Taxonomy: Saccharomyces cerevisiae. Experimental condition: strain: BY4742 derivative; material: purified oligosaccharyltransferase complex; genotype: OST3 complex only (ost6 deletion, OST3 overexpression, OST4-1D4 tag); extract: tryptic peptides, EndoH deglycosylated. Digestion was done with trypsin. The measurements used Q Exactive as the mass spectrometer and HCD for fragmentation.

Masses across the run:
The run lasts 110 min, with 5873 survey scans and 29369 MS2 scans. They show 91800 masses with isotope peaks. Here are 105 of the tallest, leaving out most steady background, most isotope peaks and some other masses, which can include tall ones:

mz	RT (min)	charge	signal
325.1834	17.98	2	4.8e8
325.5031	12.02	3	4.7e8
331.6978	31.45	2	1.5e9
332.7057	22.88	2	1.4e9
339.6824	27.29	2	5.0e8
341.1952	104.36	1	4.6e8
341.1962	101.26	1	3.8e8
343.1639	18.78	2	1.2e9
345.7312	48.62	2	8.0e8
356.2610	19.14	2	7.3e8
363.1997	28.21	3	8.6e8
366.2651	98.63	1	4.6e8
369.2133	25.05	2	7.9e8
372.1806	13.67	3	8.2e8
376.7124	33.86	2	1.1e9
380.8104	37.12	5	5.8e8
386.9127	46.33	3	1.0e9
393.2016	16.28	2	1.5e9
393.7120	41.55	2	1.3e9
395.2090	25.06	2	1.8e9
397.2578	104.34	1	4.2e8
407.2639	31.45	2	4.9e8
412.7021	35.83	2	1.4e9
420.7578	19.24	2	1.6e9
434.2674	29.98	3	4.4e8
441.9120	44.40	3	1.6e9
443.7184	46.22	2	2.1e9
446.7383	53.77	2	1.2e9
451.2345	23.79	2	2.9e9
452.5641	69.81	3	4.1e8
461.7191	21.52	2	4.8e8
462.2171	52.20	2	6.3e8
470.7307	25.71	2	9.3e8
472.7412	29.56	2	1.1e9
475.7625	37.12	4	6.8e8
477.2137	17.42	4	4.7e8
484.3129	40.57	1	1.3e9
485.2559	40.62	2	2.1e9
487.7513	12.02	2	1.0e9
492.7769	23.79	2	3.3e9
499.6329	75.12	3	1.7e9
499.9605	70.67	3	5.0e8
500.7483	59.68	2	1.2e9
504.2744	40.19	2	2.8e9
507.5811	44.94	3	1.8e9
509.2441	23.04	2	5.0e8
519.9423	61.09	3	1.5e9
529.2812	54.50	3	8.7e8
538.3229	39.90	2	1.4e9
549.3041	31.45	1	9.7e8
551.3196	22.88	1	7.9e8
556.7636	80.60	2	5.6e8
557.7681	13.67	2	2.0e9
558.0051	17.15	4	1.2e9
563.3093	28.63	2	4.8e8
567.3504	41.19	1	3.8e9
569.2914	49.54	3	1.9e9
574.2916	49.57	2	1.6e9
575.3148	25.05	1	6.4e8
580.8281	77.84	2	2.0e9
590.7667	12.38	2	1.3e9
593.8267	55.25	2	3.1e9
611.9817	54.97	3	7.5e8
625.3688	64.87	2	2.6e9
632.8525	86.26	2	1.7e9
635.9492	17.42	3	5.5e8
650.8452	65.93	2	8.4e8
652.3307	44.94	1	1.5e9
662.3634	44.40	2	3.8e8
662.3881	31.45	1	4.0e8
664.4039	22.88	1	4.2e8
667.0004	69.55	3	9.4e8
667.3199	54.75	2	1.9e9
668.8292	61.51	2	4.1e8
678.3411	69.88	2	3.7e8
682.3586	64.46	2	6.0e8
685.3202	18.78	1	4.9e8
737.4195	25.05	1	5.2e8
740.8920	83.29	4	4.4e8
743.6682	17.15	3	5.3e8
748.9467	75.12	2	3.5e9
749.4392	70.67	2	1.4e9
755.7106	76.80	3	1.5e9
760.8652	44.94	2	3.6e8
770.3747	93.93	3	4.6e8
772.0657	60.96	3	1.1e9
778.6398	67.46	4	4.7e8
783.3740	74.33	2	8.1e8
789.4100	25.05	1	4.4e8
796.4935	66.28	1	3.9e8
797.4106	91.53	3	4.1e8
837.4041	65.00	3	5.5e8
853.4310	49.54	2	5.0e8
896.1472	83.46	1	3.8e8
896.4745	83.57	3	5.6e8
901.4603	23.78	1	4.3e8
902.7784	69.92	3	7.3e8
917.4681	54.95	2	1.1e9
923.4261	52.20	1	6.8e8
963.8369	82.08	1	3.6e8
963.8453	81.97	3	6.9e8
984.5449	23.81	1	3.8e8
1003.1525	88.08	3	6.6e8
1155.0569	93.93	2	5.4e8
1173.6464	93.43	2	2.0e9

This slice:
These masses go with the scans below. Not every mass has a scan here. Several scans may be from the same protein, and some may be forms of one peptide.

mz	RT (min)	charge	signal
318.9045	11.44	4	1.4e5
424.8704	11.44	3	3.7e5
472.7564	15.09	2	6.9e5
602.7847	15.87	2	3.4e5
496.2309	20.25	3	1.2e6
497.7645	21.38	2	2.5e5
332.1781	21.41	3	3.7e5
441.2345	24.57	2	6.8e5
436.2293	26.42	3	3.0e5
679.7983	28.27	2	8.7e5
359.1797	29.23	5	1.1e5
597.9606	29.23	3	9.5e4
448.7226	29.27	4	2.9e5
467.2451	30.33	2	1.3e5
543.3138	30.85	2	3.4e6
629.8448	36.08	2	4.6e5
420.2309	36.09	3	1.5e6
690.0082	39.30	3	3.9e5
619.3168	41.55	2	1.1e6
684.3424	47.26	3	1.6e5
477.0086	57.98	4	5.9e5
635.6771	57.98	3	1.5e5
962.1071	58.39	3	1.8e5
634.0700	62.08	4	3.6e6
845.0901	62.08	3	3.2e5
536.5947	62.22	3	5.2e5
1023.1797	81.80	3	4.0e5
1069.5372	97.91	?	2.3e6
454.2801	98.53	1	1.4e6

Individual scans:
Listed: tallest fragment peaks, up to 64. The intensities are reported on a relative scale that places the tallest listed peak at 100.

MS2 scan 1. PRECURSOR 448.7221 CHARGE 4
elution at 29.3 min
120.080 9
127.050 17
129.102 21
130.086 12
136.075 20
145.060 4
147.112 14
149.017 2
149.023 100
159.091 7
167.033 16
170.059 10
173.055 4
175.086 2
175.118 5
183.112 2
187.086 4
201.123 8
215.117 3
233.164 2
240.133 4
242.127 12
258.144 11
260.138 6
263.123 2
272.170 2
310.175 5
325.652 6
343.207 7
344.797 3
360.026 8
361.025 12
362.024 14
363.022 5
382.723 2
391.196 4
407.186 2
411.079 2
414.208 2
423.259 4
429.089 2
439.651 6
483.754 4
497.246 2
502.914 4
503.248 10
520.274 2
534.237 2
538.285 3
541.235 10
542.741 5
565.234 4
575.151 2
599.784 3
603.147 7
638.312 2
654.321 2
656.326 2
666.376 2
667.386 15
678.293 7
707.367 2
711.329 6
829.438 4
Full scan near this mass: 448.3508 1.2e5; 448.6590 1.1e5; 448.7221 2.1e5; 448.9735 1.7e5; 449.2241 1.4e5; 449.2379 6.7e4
Peaks accounted for:
| m/z | ion |
|---|---|
| 147.112 | y1 +K |
| 310.175 | y2 +Y |
| 423.259 | y3 +L |
| 538.285 | y4 +D |
| 666.376 | y5 +K |
| 829.438 | y6 +Y |
| 483.754 | y7(2+) +H |
| 502.914 | y12(3+) |
| 173.055 | b2 +GD |
| 129.102 | y1-18 |
| 130.086 | y1-17 |
| 520.274 | y4-18 |
| 145.060 | a2 |
| 258.144 | a3 |
| 136.075 | immonium Y |
Peptide: GDIGDRPDHYKDLYK, 0.99
Protein: Alpha-1,2-mannosyltransferase MNN2 (MNN2, P38069)

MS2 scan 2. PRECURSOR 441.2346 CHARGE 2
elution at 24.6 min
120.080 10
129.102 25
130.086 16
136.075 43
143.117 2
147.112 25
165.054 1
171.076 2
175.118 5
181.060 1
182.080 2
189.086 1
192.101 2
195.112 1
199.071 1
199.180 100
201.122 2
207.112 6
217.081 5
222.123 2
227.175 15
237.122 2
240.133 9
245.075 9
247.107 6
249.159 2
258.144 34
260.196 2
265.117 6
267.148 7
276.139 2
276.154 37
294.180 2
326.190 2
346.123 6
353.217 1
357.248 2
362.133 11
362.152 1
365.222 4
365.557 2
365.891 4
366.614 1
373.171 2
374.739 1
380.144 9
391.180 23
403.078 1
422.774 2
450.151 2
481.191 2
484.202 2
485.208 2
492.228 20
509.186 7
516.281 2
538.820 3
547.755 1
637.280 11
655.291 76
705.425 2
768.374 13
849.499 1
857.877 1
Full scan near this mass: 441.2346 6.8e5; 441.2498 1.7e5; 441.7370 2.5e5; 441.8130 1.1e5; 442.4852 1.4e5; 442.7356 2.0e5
Peaks accounted for:
| m/z | ion |
|---|---|
| 147.112 | y1 +K |
| 276.154 | y2 +E |
| 391.180 | y3 +D |
| 492.228 | y4 +T |
| 655.291 | y5 +Y |
| 768.374 | y6 +I |
| 227.175 | b2 +LI |
| 129.102 | y1-18 |
| 130.086 | y1-17 |
| 258.144 | y2-18 |
| 373.171 | y3-18 |
| 637.280 | y5-18 |
| 199.180 | a2 |
| 189.086 | int. TD-28 |
| 199.071 | int. TD-18 |
| 217.081 | int. TD |
| 237.122 | int. YT-28 |
| 245.075 | int. DE |
| 247.107 | int. YT-18 |
| 265.117 | int. YT |
| 346.123 | int. TDE |
| 362.133 | int. YTD-18 |
| 380.144 | int. YTD |
| 509.186 | int. YTDE |
| 136.075 | immonium Y |
Peptide: LIYTDEK, 0.99
Protein: Cell wall integrity and stress response component 4 (WSC4, P38739)

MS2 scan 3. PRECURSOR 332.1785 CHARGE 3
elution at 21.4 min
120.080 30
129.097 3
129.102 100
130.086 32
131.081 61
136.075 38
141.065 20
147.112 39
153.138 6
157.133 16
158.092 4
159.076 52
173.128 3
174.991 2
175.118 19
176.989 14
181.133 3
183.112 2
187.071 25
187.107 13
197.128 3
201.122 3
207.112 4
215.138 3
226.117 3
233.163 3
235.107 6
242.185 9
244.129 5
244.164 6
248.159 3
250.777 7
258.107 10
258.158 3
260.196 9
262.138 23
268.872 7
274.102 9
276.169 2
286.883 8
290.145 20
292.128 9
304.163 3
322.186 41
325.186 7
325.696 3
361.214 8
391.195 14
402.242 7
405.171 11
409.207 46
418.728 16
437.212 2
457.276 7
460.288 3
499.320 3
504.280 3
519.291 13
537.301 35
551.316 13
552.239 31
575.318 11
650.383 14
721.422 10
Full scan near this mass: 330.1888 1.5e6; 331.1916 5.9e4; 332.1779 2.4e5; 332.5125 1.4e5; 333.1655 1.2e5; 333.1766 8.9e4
Peaks accounted for:
| m/z | ion |
|---|---|
| 147.112 | y1 +K |
| 262.138 | y2 +D |
| 409.207 | y3 +F |
| 537.301 | y4 +K |
| 650.383 | y5 +I |
| 325.696 | y5(2+) |
| 721.422 | y6 +A |
| 361.214 | y6(2+) |
| 418.728 | y7(2+) +D |
| 159.076 | b2 +SA |
| 274.102 | b3 +D |
| 129.102 | y1-18 |
| 130.086 | y1-17 |
| 244.129 | y2-18 |
| 391.195 | y3-18 |
| 519.291 | y4-18 |
| 141.065 | b2-18 |
| 131.081 | a2 |
| 187.071 | int. AD |
| 242.185 | int. IK |
| 258.107 | int. ADA |
| 276.169 | int. KF |
| 460.288 | int. AIKF |
| 504.280 | int. IKFD |
| 120.080 | immonium F |
Peptide: SADAIKFDK, 0.99
Protein: Alpha-1,2-mannosyltransferase MNN2 (MNN2, P38069)

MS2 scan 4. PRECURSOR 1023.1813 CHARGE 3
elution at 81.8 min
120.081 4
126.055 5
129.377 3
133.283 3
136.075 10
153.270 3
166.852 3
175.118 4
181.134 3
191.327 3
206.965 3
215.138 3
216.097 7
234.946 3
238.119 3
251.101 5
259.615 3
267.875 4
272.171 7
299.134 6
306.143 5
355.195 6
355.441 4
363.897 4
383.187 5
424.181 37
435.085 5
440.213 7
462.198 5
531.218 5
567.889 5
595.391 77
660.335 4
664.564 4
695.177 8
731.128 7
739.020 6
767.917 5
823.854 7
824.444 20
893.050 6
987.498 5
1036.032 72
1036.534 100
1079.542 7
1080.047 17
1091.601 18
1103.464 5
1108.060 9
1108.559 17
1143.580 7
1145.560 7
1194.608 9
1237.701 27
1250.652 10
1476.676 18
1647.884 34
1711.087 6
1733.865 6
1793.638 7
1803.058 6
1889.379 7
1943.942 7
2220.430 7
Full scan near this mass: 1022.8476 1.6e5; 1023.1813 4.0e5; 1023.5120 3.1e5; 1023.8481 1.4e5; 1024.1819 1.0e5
Peaks accounted for:
| m/z | ion |
|---|---|
| 175.118 | y1 +R |
| 272.171 | y2 +P |
| 595.391 | y5 +PIL |
| 1091.601 | y9 |
| 1647.884 | y15 |
| 824.444 | y15(2+) |
| 987.498 | y18(2+) +PND |
| 1036.032 | y19(2+) +P |
| 1079.542 | y20(2+) +S |
| 1108.060 | y21(2+) +G |
| 1143.580 | y22(2+) +A |
| 1250.652 | y24(2+) +LT |
| 216.097 | b2 +QS |
| 299.134 | b3-18 |
| 462.198 | b4-18 |
| 215.138 | int. LT |
| 251.101 | int. YS |
| 424.181 | int. PPND |
| 120.081 | immonium F |
| 136.075 | immonium Y |
| 1036.534 | y19(2+) isotope |
| 1080.047 | y20(2+) isotope |
| 1108.559 | y21(2+) isotope |
Peptide: QSTYSLTAGSPPNDPSTLASPFHDPILPR isolated at M+1, 0.90
Protein: Cell wall integrity and stress response component 4 (WSC4, P38739)

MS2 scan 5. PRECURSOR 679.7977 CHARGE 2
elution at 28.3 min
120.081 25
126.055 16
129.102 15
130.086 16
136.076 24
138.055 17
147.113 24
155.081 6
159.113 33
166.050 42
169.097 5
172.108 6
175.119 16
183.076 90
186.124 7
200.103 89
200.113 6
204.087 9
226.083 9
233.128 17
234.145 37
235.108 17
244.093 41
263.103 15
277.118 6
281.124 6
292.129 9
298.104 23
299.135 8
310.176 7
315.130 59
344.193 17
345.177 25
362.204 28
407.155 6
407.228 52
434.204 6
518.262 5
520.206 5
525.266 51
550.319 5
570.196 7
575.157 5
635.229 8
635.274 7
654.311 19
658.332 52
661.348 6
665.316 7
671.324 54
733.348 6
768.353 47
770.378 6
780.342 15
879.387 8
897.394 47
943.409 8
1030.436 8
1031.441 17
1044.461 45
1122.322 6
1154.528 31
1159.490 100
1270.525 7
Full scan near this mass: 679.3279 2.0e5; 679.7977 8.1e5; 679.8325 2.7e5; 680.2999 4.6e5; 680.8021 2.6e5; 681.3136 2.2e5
Peaks accounted for:
| m/z | ion |
|---|---|
| 147.113 | y1 +K |
| 234.145 | y2 +S |
| 362.204 | y3 +Q |
| 525.266 | y4 +Y |
| 654.311 | y5 +E |
| 768.353 | y6 +N |
| 897.394 | y7 +E |
| 1044.461 | y8 +F |
| 1159.490 | y9 +D |
| 200.103 | b2 +AQ |
| 315.130 | b3 +D |
| 129.102 | y1-18 |
| 130.086 | y1-17 |
| 344.193 | y3-18 |
| 345.177 | y3-17 |
| 879.387 | y7-18 |
| 1270.525 | y10-17 |
| 635.274 | y10-18(2+) |
| 183.076 | b2-17 |
| 298.104 | b3-17 |
| 172.108 | a2 |
| 235.108 | int. DF-28 |
| 244.093 | int. QD |
| 263.103 | int. DF |
| 277.118 | int. FE |
| 292.129 | int. YQ |
| 407.155 | int. NEY |
| 520.206 | int. QDFE |
| 120.081 | immonium F |
| 136.076 | immonium Y |
Peptide: AQDFENEYQSK, 0.99
Protein: Cell wall integrity and stress response component 4 (WSC4, P38739)

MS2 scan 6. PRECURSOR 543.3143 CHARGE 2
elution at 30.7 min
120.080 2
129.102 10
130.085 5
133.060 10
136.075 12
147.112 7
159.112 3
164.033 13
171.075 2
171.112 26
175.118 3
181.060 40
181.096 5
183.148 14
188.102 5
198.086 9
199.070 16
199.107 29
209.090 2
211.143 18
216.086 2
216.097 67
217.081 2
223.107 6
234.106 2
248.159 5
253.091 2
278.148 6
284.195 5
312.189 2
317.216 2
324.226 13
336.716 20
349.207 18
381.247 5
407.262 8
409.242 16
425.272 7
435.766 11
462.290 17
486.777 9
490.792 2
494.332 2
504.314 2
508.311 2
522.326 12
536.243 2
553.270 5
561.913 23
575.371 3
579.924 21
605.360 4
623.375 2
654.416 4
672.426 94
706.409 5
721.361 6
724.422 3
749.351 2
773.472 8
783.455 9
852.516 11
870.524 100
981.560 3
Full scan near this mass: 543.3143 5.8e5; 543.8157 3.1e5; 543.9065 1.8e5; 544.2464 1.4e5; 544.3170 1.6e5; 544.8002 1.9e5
Peaks accounted for:
| m/z | ion |
|---|---|
| 147.112 | y1 +K |
| 248.159 | y2 +T |
| 349.207 | y3 +T |
| 462.290 | y4 +I |
| 575.371 | y5 +I |
| 672.426 | y6 +P |
| 336.716 | y6(2+) |
| 773.472 | y7 +T |
| 870.524 | y8 +P |
| 435.766 | y8(2+) |
| 216.097 | b2 +SQ |
| 129.102 | y1-18 |
| 130.085 | y1-17 |
| 654.416 | y6-18 |
| 852.516 | y8-18 |
| 981.560 | y9-17 |
| 490.792 | y9-18(2+) |
| 198.086 | b2-18 |
| 199.070 | b2-17 |
| 188.102 | a2 |
| 171.112 | int. PT-28 |
| 181.096 | int. PT-18 |
| 183.148 | int. PI-28 |
| 199.107 | int. PT |
| 211.143 | int. PI |
| 312.189 | int. TPI |
| 324.226 | int. PII |
| 409.242 | int. PTPI |
| 425.272 | int. TPII |
| 522.326 | int. PTPII |
| 623.375 | int. PTPIIT |
Peptide: SQPTPIITTK, 0.99
Protein: Ceramide synthase subunit LIP1 (LIP1, Q03579)

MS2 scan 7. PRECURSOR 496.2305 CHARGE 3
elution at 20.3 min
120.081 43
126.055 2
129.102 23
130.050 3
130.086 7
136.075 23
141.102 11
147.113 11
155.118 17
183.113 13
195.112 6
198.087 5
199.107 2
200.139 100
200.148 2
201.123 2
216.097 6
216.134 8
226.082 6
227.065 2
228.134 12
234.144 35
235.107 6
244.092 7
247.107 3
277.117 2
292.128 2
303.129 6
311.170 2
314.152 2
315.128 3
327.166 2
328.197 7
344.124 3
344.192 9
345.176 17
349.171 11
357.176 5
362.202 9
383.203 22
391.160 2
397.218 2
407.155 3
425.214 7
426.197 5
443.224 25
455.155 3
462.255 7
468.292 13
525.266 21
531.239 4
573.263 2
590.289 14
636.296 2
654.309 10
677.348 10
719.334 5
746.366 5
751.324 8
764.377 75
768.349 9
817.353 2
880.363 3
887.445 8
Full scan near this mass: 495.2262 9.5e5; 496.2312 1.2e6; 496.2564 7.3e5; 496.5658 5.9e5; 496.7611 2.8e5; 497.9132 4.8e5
Against scan 5, this peptide measures about 128.09 Da heavier. Recurring here: scan 5's y1, y2, y3, y4, y5 and y6. Moved by the same mass: scan 5's b2 to 328.197 (b3 here), b3 to 443.224 (b4 here).
Peaks accounted for:
| m/z | ion |
|---|---|
| 147.113 | y1 +K |
| 234.144 | y2 +S |
| 362.202 | y3 +Q |
| 525.266 | y4 +Y |
| 654.309 | y5 +E |
| 768.349 | y6 +N |
| 200.139 | b2 +KA |
| 328.197 | b3 +Q |
| 443.224 | b4 +D |
| 590.289 | b5 +F |
| 719.334 | b6 +E |
| 129.102 | y1-18 |
| 130.086 | y1-17 |
| 216.134 | y2-18 |
| 344.192 | y3-18 |
| 345.176 | y3-17 |
| 636.296 | y5-18 |
| 751.324 | y6-17 |
| 880.363 | y7-17 |
| 183.113 | b2-17 |
| 311.170 | b3-17 |
| 425.214 | b4-18 |
| 426.197 | b4-17 |
| 573.263 | b5-17 |
| 198.087 | int. QS-18 |
| 216.097 | int. QS |
| 244.092 | int. QD |
| 277.117 | int. FE |
| 292.128 | int. YQ |
| 315.128 | int. AQD |
| 391.160 | int. QDF |
| 407.155 | int. NEY |
| 120.081 | immonium F |
| 136.075 | immonium Y |
Peptide: KAQDFENEYQSK, 0.99
Protein: Cell wall integrity and stress response component 4 (WSC4, P38739)
Likely also present: NISSQLDSK/2 at m/z 496.26, with b2 228.134, y3 349.171, y4 462.255, y6 677.348, y7 764.377

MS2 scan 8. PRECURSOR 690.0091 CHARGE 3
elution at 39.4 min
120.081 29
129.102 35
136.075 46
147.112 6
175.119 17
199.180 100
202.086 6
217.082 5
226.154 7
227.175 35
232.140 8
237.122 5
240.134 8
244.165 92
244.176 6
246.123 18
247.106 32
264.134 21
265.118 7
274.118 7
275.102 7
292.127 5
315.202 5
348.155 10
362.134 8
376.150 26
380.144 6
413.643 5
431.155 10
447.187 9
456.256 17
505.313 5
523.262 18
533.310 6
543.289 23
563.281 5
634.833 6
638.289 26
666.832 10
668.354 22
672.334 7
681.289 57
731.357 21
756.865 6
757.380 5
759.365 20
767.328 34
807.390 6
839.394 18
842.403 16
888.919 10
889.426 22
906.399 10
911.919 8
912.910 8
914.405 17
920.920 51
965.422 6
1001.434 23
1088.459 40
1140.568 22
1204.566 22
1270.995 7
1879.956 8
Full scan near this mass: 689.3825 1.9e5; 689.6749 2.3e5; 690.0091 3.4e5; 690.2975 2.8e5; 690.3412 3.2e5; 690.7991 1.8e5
Peaks accounted for:
| m/z | ion |
|---|---|
| 175.119 | y1 +R |
| 456.256 | y4 +PSP |
| 543.289 | y5 +S |
| 672.334 | y6 +E |
| 759.365 | y7 +S |
| 906.399 | y8 +M[+15.9949] |
| 1204.566 | y11 +GQI |
| 666.832 | y12(2+) +K |
| 731.357 | y13(2+) +E |
| 839.394 | y15(2+) +TD |
| 920.920 | y16(2+) +Y |
| 227.175 | b2 +LI |
| 842.403 | y8-64 |
| 1140.568 | y11-64 |
| 634.833 | y12-64(2+) |
| 807.390 | y15-64(2+) |
| 888.919 | y16-64(2+) |
| 911.919 | y16-18(2+) |
| 889.426 | b16-18(2+) |
| 199.180 | a2 |
| 362.134 | int. YTD-18 |
| 380.144 | int. YTD |
| 136.075 | immonium Y |
Peptide: LIYTDEKGQIM[+15.9949]SESPSPR isolated at M+1, 0.99
Protein: Cell wall integrity and stress response component 4 (WSC4, P38739)

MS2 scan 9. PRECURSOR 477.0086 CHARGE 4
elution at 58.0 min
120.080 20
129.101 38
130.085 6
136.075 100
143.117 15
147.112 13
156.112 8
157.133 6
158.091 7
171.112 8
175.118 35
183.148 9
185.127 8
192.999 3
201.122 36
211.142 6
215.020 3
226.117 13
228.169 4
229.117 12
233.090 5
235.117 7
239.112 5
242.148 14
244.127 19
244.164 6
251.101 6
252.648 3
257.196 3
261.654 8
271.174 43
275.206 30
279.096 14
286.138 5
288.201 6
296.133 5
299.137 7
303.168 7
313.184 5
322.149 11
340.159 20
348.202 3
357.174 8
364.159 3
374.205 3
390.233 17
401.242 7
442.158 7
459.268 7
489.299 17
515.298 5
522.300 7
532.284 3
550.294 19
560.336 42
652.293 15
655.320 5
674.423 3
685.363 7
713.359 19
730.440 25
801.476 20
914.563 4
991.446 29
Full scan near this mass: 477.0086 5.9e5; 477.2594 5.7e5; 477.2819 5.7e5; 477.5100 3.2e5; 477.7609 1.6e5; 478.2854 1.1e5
Peaks accounted for:
| m/z | ion |
|---|---|
| 147.112 | y1 +K |
| 275.206 | y2 +K |
| 390.233 | y3 +D |
| 489.299 | y4 +V |
| 560.336 | y5 +A |
| 730.440 | y7 +GI |
| 801.476 | y8 +A |
| 401.242 | y8(2+) |
| 914.563 | y9 +I |
| 515.298 | y10(2+) +D |
| 340.159 | b3 +TTH |
| 550.294 | b5 +PL |
| 713.359 | b6 +Y |
| 991.446 | b8 +YD |
| 129.101 | y1-18 |
| 130.085 | y1-17 |
| 257.196 | y2-18 |
| 322.149 | b3-18 |
| 532.284 | b5-18 |
| 522.300 | a5 |
| 685.363 | a6 |
| 143.117 | int. GI-28 |
| 157.133 | int. IA-28 |
| 171.112 | int. GI |
| 183.148 | int. PL-28 |
| 185.127 | int. IA |
| 201.122 | int. DI-28 |
| 211.142 | int. PL |
| 229.117 | int. DI |
| 235.117 | int. HP |
| 239.112 | int. TH |
| 242.148 | int. IAG |
| 244.127 | int. DK |
| 251.101 | int. YD-28 |
| 279.096 | int. YD |
| 286.138 | int. AVD |
| 313.184 | int. AGIA |
| 348.202 | int. HPL |
| 357.174 | int. DIAG |
| 374.205 | int. PLY |
| 442.158 | int. YYD |
| 652.293 | int. PLYYD |
| 136.075 | immonium Y |
Peptide: TTHPLYYDIAGIAVDKK, 0.99
Protein: Alpha-1,2-mannosyltransferase MNN2 (MNN2, P38069)

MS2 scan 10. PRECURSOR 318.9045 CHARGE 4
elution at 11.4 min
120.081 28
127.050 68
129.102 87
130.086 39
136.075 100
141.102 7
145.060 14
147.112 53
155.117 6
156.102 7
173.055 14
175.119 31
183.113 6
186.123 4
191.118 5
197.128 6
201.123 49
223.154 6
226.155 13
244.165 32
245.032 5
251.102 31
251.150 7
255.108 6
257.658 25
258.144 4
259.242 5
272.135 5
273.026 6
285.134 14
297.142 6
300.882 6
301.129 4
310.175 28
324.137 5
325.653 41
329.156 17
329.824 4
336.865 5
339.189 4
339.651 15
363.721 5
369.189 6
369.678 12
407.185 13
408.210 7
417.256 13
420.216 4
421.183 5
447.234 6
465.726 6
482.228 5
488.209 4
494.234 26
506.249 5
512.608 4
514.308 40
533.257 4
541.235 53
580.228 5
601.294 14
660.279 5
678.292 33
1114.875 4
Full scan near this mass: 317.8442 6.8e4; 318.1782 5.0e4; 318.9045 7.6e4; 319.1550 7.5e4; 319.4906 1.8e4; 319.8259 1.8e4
Against scan 1, this peptide measures about 519.27 Da lighter. Shared peaks include scan 1's b2, y1 and y2. Shifted by that mass, divided by the ion's charge: that scan's y12(3+) to 329.824 (y8(3+) here).
Peaks accounted for:
| m/z | ion |
|---|---|
| 147.112 | y1 +K |
| 310.175 | y2 +Y |
| 447.234 | y3 +H |
| 408.210 | y6(2+) +RPD |
| 465.726 | y7(2+) +D |
| 494.234 | y8(2+) +G |
| 329.824 | y8(3+) |
| 173.055 | b2 +GD |
| 129.102 | y1-18 |
| 130.086 | y1-17 |
| 145.060 | a2 |
| 258.144 | a3 |
| 329.156 | int. GDR |
| 369.189 | int. DRP |
| 506.249 | int. RPDH |
| 136.075 | immonium Y |
Peptide: GDIGDRPDHYK, 0.99
Protein: Alpha-1,2-mannosyltransferase MNN2 (MNN2, P38069)

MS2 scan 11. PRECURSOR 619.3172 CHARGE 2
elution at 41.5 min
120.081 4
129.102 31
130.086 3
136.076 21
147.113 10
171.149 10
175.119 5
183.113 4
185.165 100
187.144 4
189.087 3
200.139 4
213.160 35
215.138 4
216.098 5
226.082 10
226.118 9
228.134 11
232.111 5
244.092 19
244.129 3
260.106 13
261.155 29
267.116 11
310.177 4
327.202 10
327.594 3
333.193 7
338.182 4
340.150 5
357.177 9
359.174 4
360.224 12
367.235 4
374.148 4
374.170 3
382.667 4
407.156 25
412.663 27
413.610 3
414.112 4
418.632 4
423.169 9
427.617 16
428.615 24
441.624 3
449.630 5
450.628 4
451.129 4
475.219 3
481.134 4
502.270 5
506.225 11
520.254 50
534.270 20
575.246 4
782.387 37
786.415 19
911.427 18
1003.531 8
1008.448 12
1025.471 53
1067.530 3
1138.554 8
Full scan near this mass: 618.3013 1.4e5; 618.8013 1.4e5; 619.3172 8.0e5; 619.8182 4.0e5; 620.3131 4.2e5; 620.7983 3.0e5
Peaks accounted for:
| m/z | ion |
|---|---|
| 147.113 | y1 +K |
| 261.155 | y2 +N |
| 360.224 | y3 +V |
| 520.254 | y4 +C[+57.0215] |
| 782.387 | y6 +YV |
| 911.427 | y7 +E |
| 1025.471 | y8 +N |
| 1138.554 | y9 +L |
| 213.160 | b2 +VL |
| 327.202 | b3 +N |
| 129.102 | y1-18 |
| 130.086 | y1-17 |
| 244.129 | y2-17 |
| 1008.448 | y8-17 |
| 310.177 | b3-17 |
| 185.165 | a2 |
| 200.139 | int. LN-28 |
| 216.098 | int. NE-28 |
| 226.082 | int. NE-18 |
| 228.134 | int. LN |
| 232.111 | int. VC[+57.0215]-28 |
| 244.092 | int. NE |
| 260.106 | int. VC[+57.0215] |
| 357.177 | int. LNE |
| 359.174 | int. VC[+57.0215]V |
| 374.148 | int. C[+57.0215]VN |
| 407.156 | int. NEY |
| 423.169 | int. YVC[+57.0215] |
| 506.225 | int. NEYV |
| 136.076 | immonium Y |
Peptide: VLNEYVC[+57.0215]VNK, 0.99
Protein: Alpha-1,2-mannosyltransferase MNN2 (MNN2, P38069)

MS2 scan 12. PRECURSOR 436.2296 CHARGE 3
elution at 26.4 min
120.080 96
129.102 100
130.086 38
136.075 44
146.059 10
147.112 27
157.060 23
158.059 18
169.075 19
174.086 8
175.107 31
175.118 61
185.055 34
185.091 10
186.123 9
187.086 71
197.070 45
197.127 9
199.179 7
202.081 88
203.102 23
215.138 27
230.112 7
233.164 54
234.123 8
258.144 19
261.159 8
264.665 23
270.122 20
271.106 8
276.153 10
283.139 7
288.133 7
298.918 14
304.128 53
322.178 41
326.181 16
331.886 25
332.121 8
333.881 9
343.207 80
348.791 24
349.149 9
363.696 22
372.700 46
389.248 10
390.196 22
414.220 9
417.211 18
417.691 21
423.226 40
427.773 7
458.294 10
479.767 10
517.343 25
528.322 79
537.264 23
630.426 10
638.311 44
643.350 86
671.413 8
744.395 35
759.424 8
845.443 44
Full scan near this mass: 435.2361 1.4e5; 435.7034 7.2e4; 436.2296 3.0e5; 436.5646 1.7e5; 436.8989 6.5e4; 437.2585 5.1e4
Peaks accounted for:
| m/z | ion |
|---|---|
| 175.118 | y1 +R |
| 343.207 | y3 +PA |
| 528.322 | y5 +GK |
| 264.665 | y5(2+) |
| 643.350 | y6 +N[+0.9840] |
| 322.178 | y6(2+) |
| 744.395 | y7 +T |
| 372.700 | y7(2+) |
| 845.443 | y8 +T |
| 423.226 | y8(2+) |
| 479.767 | y9(2+) +L |
| 202.081 | b2 +SN |
| 349.149 | b3 +F |
| 326.181 | y3-17 |
| 363.696 | y7-18(2+) |
| 414.220 | y8-18(2+) |
| 185.055 | b2-17 |
| 332.121 | b3-17 |
| 174.086 | a2 |
| 175.107 | int. TT-28 |
| 185.091 | int. TT-18 |
| 186.123 | int. GK |
| 197.127 | int. LT-18 |
| 203.102 | int. TT |
| 215.138 | int. LT |
| 233.164 | int. FL-28 |
| 261.159 | int. FL |
| 120.080 | immonium F |
Peptide: SNFLTTN[+0.9840]GKPAR, 0.99
Protein: Alpha-1,2-mannosyltransferase MNN2 (MNN2, P38069)

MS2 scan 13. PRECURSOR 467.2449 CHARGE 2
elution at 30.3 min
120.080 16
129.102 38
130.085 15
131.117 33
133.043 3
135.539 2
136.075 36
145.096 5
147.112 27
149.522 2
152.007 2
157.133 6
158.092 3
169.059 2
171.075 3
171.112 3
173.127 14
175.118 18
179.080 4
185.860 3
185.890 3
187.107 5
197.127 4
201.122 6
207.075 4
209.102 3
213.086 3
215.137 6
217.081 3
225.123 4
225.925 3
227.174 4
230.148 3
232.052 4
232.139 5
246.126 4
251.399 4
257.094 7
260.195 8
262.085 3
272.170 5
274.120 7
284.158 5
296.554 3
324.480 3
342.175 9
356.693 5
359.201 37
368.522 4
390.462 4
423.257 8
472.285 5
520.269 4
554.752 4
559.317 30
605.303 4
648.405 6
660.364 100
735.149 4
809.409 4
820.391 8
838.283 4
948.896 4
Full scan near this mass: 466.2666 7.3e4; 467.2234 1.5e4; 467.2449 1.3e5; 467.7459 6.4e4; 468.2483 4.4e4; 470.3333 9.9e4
Peaks accounted for:
| m/z | ion |
|---|---|
| 175.118 | y1 +R |
| 359.201 | y3 +PS |
| 472.285 | y4 +L |
| 559.317 | y5 +S |
| 660.364 | y6 +T |
| 820.391 | y7 +C[+57.0215] |
| 274.120 | b2 +LC[+57.0215] |
| 158.092 | y1-17 |
| 342.175 | y3-17 |
| 246.126 | a2 |
| 133.043 | immonium C(cam) |
Peptide: LC[+57.0215]TSLPSR, 0.99
Protein: MICOS complex subunit MIC27 (MIC27, P50945)

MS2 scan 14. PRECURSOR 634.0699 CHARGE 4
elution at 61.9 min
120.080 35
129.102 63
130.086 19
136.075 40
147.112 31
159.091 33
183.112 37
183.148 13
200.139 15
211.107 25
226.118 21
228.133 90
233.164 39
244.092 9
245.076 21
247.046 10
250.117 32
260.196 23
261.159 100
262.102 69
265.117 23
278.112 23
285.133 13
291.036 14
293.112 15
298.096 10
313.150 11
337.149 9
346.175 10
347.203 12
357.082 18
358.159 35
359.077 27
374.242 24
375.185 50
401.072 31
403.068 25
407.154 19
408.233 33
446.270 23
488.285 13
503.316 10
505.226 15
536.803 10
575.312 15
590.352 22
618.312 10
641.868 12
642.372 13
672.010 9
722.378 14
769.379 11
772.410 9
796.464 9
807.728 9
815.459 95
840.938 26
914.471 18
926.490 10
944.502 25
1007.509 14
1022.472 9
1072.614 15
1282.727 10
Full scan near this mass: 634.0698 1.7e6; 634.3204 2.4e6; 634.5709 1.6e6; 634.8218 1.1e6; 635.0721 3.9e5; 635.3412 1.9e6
Peaks accounted for:
| m/z | ion |
|---|---|
| 147.112 | y1 +K |
| 260.196 | y2 +I |
| 503.316 | y5 +GSV |
| 590.352 | y6 +S |
| 815.459 | y8 +PQ |
| 408.233 | y8(2+) |
| 944.502 | y9 +E |
| 536.803 | y10(2+) +K |
| 1282.727 | y12 +PI |
| 641.868 | y12(2+) |
| 772.410 | y14(2+) +C[+57.0215]T |
| 840.938 | y15(2+) +H |
| 914.471 | y16(2+) +F |
| 1007.509 | y17(2+) +W |
| 672.010 | y17(3+) |
| 769.379 | y19(3+) +YE |
| 228.133 | b2 +IN |
| 129.102 | y1-18 |
| 130.086 | y1-17 |
| 926.490 | y9-18 |
| 211.107 | b2-17 |
| 200.139 | a2 |
| 226.118 | int. PQ |
| 250.117 | int. NY-28 |
| 265.117 | int. YE-28 |
| 278.112 | int. NY |
| 285.133 | int. FH |
| 293.112 | int. YE |
| 298.096 | int. HC[+57.0215] |
| 313.150 | int. PQS |
| 407.154 | int. NYE |
| 120.080 | immonium F |
| 136.075 | immonium Y |
| 159.091 | immonium W |
| 642.372 | y12(2+) isotope |
Peptide: INYEWFHC[+57.0215]TPIKEPQSGSVIK, 0.99
Protein: Ceramide synthase subunit LIP1 (LIP1, Q03579)

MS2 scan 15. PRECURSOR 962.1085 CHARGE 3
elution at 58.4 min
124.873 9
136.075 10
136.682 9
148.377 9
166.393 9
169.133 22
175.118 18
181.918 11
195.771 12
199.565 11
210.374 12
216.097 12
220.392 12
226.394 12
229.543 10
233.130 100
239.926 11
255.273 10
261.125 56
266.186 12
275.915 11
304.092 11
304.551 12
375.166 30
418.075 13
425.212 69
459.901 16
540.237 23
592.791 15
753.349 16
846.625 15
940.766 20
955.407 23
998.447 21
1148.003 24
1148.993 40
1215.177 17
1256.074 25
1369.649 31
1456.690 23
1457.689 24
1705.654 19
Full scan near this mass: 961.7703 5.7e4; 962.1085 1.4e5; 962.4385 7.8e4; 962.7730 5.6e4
Peaks accounted for:
| m/z | ion |
|---|---|
| 175.118 | y1 +R |
| 425.212 | y3 +YS |
| 540.237 | y4 +D |
| 753.349 | y6 +NV |
| 955.407 | y8 +SD |
| 1369.649 | y12 |
| 1456.690 | y13 +S |
| 1148.003 | y21(2+) |
| 261.125 | b2 +M[+15.9949]L |
| 375.166 | b3 +N |
| 233.130 | a2 |
| 216.097 | int. NT |
| 136.075 | immonium Y |
| 1457.689 | y13 isotope |
Peptide: M[+15.9949]LNTLANDDATNHSTISLSDNVDYSR isolated at M+1, 0.90
Protein: Cell wall integrity and stress response component 4 (WSC4, P38739)

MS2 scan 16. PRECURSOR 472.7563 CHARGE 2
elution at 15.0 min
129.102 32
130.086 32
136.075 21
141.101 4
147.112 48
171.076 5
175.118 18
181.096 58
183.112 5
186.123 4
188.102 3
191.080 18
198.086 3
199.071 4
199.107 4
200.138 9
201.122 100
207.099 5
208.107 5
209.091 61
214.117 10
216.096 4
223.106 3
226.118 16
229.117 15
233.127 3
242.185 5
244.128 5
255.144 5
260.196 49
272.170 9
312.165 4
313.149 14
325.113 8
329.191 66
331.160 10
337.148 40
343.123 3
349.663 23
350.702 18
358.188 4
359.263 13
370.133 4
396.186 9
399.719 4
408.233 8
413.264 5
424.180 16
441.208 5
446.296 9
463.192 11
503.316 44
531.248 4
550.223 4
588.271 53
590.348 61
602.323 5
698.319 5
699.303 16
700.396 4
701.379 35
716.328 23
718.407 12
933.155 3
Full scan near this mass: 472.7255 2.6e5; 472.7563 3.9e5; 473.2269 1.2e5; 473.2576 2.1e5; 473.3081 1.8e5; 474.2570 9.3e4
Compared with scan 14, the neutral mass is about 1588.75 Da lighter. The peaks in common include scan 14's y1, y2, y5, y6 and y8(2+).
Peaks accounted for:
| m/z | ion |
|---|---|
| 147.112 | y1 +K |
| 260.196 | y2 +I |
| 359.263 | y3 +V |
| 446.296 | y4 +S |
| 503.316 | y5 +G |
| 590.348 | y6 +S |
| 718.407 | y7 +Q |
| 408.233 | y8(2+) +P |
| 129.102 | y1-18 |
| 130.086 | y1-17 |
| 242.185 | y2-18 |
| 700.396 | y7-18 |
| 701.379 | y7-17 |
| 350.702 | y7-18(2+) |
| 399.719 | y8-17(2+) |
| 209.091 | b2-18 |
| 337.148 | b3-18 |
| 424.180 | b4-18 |
| 199.107 | a2 |
| 188.102 | int. QS-28 |
| 198.086 | int. QS-18 |
| 216.096 | int. QS |
| 226.118 | int. PQ |
| 244.128 | int. GSV |
| 313.149 | int. PQS |
| 331.160 | int. SGSV |
Peptide: EPQSGSVIK, 0.99
Protein: Ceramide synthase subunit LIP1 (LIP1, Q03579)
Likely also present: DLQGSDGPR/2 at m/z 472.73, with y1 175.118, b2 229.117, y2 272.170, y3 329.191, y5 531.248, y6 588.271, y7 716.328

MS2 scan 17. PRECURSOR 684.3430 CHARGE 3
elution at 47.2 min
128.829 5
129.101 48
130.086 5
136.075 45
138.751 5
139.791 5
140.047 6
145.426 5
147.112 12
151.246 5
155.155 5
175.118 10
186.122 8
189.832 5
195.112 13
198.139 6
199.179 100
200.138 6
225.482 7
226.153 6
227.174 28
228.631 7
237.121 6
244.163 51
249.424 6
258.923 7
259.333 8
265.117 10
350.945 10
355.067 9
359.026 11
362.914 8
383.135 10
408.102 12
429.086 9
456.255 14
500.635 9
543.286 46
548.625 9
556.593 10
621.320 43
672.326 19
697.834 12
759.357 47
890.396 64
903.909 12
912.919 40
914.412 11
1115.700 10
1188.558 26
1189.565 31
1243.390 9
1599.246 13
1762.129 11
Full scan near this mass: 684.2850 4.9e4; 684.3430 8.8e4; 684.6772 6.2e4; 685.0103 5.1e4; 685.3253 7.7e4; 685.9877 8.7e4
Peaks accounted for:
| m/z | ion |
|---|---|
| 175.118 | y1 +R |
| 456.255 | y4 +PSP |
| 228.631 | y4(2+) |
| 543.286 | y5 +S |
| 672.326 | y6 +E |
| 759.357 | y7 +S |
| 890.396 | y8 +M |
| 1188.558 | y11 +GQI |
| 912.919 | y16(2+) |
| 227.174 | b2 +LI |
| 903.909 | y16-18(2+) |
| 199.179 | a2 |
| 186.122 | int. KG |
| 237.121 | int. YT-28 |
| 265.117 | int. YT |
| 136.075 | immonium Y |
| 1189.565 | y11 isotope |
Peptide: LIYTDEKGQIMSESPSPR, 0.90
Protein: Cell wall integrity and stress response component 4 (WSC4, P38739)

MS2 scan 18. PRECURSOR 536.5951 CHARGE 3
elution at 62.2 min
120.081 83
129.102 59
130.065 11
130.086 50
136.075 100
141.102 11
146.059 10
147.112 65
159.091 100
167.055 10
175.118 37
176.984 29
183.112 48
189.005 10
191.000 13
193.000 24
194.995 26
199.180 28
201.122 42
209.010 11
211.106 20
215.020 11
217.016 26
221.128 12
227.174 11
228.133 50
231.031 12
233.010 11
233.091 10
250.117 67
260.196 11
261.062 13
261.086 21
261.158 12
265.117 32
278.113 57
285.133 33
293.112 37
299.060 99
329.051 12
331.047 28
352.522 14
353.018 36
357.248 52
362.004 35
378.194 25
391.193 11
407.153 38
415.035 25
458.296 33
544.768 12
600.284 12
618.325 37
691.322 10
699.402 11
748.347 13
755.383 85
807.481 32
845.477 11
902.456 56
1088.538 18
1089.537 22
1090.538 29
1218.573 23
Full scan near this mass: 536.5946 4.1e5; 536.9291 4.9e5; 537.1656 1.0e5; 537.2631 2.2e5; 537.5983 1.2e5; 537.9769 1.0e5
Relative to scan 14, the neutral mass is about 925.49 Da lighter. Shared peaks include scan 14's b2, y1 and y2. Shifted by that mass, divided by the ion's charge: scan 14's y12 to 357.248 (y3 here), y15(2+) to 378.194 (y6(2+) here), y17(2+) to 544.768 (y8(2+) here).
Peaks accounted for:
| m/z | ion |
|---|---|
| 147.112 | y1 +K |
| 260.196 | y2 +I |
| 357.248 | y3 +P |
| 458.296 | y4 +T |
| 618.325 | y5 +C[+57.0215] |
| 755.383 | y6 +H |
| 378.194 | y6(2+) |
| 902.456 | y7 +F |
| 1088.538 | y8 +W |
| 544.768 | y8(2+) |
| 228.133 | b2 +IN |
| 391.193 | b3 +Y |
| 129.102 | y1-18 |
| 130.086 | y1-17 |
| 600.284 | y9-18(2+) |
| 211.106 | b2-17 |
| 250.117 | int. NY-28 |
| 265.117 | int. YE-28 |
| 278.113 | int. NY |
| 285.133 | int. FH |
| 293.112 | int. YE |
| 407.153 | int. NYE |
| 120.081 | immonium F |
| 136.075 | immonium Y |
| 159.091 | immonium W |
| 1089.537 | y8 isotope |
| 1090.538 | y8 2nd isotope |
Peptide: INYEWFHC[+57.0215]TPIK, 0.99
Protein: Ceramide synthase subunit LIP1 (LIP1, Q03579)

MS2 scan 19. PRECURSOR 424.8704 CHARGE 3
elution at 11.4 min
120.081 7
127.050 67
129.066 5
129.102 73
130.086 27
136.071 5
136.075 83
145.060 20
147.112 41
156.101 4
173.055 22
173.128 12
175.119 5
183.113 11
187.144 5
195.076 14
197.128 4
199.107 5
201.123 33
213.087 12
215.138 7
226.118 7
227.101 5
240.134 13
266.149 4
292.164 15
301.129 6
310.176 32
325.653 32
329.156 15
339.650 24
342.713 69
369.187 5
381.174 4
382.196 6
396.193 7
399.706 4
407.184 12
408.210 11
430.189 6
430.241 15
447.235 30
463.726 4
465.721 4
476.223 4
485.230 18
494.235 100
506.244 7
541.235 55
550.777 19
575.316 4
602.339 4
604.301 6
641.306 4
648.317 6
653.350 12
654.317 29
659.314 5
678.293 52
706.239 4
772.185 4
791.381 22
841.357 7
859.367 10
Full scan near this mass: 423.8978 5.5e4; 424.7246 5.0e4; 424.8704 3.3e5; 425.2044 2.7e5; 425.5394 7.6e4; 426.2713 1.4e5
The same neutral mass as scan 10, in a different charge state and at about the same time. The peaks in common include scan 10's b2, y1, y2, y3, y6(2+), y7(2+) and y8(2+).
Peaks accounted for:
| m/z | ion |
|---|---|
| 147.112 | y1 +K |
| 310.176 | y2 +Y |
| 447.235 | y3 +H |
| 659.314 | y5 +PD |
| 408.210 | y6(2+) +R |
| 465.721 | y7(2+) +D |
| 494.235 | y8(2+) +G |
| 550.777 | y9(2+) +I |
| 173.055 | b2 +GD |
| 129.102 | y1-18 |
| 130.086 | y1-17 |
| 292.164 | y2-18 |
| 641.306 | y5-18 |
| 485.230 | y8-18(2+) |
| 145.060 | a2 |
| 329.156 | int. GDR |
| 369.187 | int. DRP |
| 506.244 | int. RPDH |
| 136.075 | immonium Y |
Peptide: GDIGDRPDHYK, 0.99
Protein: Alpha-1,2-mannosyltransferase MNN2 (MNN2, P38069)

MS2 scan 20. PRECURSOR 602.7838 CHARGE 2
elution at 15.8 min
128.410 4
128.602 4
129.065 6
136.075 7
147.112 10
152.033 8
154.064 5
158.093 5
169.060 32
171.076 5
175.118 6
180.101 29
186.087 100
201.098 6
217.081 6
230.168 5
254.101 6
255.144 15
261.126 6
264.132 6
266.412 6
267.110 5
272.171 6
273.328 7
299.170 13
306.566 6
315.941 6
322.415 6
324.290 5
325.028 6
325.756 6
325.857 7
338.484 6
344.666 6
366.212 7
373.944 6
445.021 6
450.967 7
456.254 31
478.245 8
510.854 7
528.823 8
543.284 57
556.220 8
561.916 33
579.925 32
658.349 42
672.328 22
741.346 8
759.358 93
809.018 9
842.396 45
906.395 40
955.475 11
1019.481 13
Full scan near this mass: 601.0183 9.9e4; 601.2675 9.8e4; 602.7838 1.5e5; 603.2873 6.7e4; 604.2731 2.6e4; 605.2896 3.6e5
Against scan 17, the neutral mass is about 846.45 Da lighter. Recurring here: that scan's y1, y4, y5, y6 and y7.
Peaks accounted for:
| m/z | ion |
|---|---|
| 175.118 | y1 +R |
| 272.171 | y2 +P |
| 456.254 | y4 +PS |
| 543.284 | y5 +S |
| 672.328 | y6 +E |
| 759.358 | y7 +S |
| 906.395 | y8 +M[+15.9949] |
| 1019.481 | y9 +I |
| 186.087 | b2 +GQ |
| 299.170 | b3 +I |
| 255.144 | y2-17 |
| 741.346 | y7-18 |
| 842.396 | y8-64 |
| 955.475 | y9-64 |
| 169.060 | b2-17 |
| 158.093 | a2 |
| 217.081 | int. SE |
| 261.126 | int. IM[+15.9949] |
Peptide: GQIM[+15.9949]SESPSPR, 0.99
Protein: Cell wall integrity and stress response component 4 (WSC4, P38739)

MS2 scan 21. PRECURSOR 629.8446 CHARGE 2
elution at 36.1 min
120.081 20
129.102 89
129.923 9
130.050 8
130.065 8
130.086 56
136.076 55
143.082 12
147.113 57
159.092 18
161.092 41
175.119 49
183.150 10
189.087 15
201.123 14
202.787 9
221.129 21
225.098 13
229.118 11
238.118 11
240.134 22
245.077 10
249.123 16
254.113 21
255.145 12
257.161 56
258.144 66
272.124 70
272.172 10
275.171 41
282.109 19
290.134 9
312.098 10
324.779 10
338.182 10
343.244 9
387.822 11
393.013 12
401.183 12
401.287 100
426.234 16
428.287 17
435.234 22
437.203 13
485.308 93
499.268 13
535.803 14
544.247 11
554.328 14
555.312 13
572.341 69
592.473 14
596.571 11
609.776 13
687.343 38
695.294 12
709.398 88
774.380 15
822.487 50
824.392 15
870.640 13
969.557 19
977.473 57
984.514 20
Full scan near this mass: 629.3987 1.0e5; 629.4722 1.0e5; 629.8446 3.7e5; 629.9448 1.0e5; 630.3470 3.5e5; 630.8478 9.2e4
Peaks accounted for:
| m/z | ion |
|---|---|
| 147.113 | y1 +K |
| 275.171 | y2 +Q |
| 485.308 | y4 +PI |
| 572.341 | y5 +S |
| 709.398 | y6 +H |
| 822.487 | y7 +L |
| 969.557 | y8 +F |
| 535.803 | y9(2+) +T |
| 189.087 | b2 +TS |
| 290.134 | b3 +T |
| 437.203 | b4 +F |
| 687.343 | b6 +LH |
| 774.380 | b7 +S |
| 984.514 | b9 +PI |
| 129.102 | y1-18 |
| 130.086 | y1-17 |
| 257.161 | y2-18 |
| 258.144 | y2-17 |
| 554.328 | y5-18 |
| 555.312 | y5-17 |
| 272.124 | b3-18 |
| 161.092 | a2 |
| 221.129 | int. TF-28 |
| 225.098 | int. HS |
| 249.123 | int. TF |
| 338.182 | int. LHS |
| 426.234 | int. SPIQ |
| 435.234 | int. LHSP |
| 499.268 | int. TFLH |
| 120.081 | immonium F |
Peptide: TSTFLHSPIQK, 0.99
Protein: Cell wall integrity and stress response component 4 (WSC4, P38739)

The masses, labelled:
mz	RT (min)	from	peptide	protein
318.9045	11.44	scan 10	GDIGDRPDHYK	MNN2
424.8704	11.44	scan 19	GDIGDRPDHYK	MNN2
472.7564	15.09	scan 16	EPQSGSVIK	LIP1
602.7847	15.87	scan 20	GQIM[+15.9949]SESPSPR	WSC4
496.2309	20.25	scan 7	KAQDFENEYQSK	WSC4
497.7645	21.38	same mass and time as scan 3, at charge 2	SADAIKFDK	MNN2
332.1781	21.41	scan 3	SADAIKFDK	MNN2
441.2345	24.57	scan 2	LIYTDEK	WSC4
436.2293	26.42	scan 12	SNFLTTN[+0.9840]GKPAR	MNN2
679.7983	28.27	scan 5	AQDFENEYQSK	WSC4
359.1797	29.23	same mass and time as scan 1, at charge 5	GDIGDRPDHYKDLYK	MNN2
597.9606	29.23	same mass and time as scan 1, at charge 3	GDIGDRPDHYKDLYK	MNN2
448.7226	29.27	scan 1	GDIGDRPDHYKDLYK	MNN2
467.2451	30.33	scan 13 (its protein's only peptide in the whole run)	LC[+57.0215]TSLPSR	MIC27 (rests on one peptide)
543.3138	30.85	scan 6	SQPTPIITTK	LIP1
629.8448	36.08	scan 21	TSTFLHSPIQK	WSC4
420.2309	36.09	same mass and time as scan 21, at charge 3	TSTFLHSPIQK	WSC4
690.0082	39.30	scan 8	LIYTDEKGQIM[+15.9949]SESPSPR isolated at M+1	WSC4
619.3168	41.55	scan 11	VLNEYVC[+57.0215]VNK	MNN2
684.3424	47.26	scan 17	LIYTDEKGQIMSESPSPR	WSC4
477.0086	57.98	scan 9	TTHPLYYDIAGIAVDKK	MNN2
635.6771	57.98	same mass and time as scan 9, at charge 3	TTHPLYYDIAGIAVDKK	MNN2
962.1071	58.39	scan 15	M[+15.9949]LNTLANDDATNHSTISLSDNVDYSR isolated at M+1	WSC4
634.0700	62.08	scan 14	INYEWFHC[+57.0215]TPIKEPQSGSVIK	LIP1
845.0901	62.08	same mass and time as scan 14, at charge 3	INYEWFHC[+57.0215]TPIKEPQSGSVIK	LIP1
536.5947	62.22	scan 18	INYEWFHC[+57.0215]TPIK	LIP1
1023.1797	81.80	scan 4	QSTYSLTAGSPPNDPSTLASPFHDPILPR isolated at M+1	WSC4
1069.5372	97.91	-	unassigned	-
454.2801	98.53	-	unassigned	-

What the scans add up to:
- Scans 1, 3, 9, 10, 11, 12 and 19: 6 peptides of Alpha-1,2-mannosyltransferase MNN2 (MNN2, P38069). These scans cover residues 113-127, 299-315, 464-472, 515-526 and 546-555 of its 597 residues.
- Scans 2, 4, 5, 7, 8, 15, 17, 20 and 21: 8 peptides of Cell wall integrity and stress response component 4 (WSC4, P38739). These scans cover residues 445-456, 487-533, 535-545 and 572-597 of its 605 residues.
- Scans 6, 14, 16 and 18: 4 peptides of Ceramide synthase subunit LIP1 (LIP1, Q03579). These scans cover residues 2-11 and 46-66 of its 150 residues.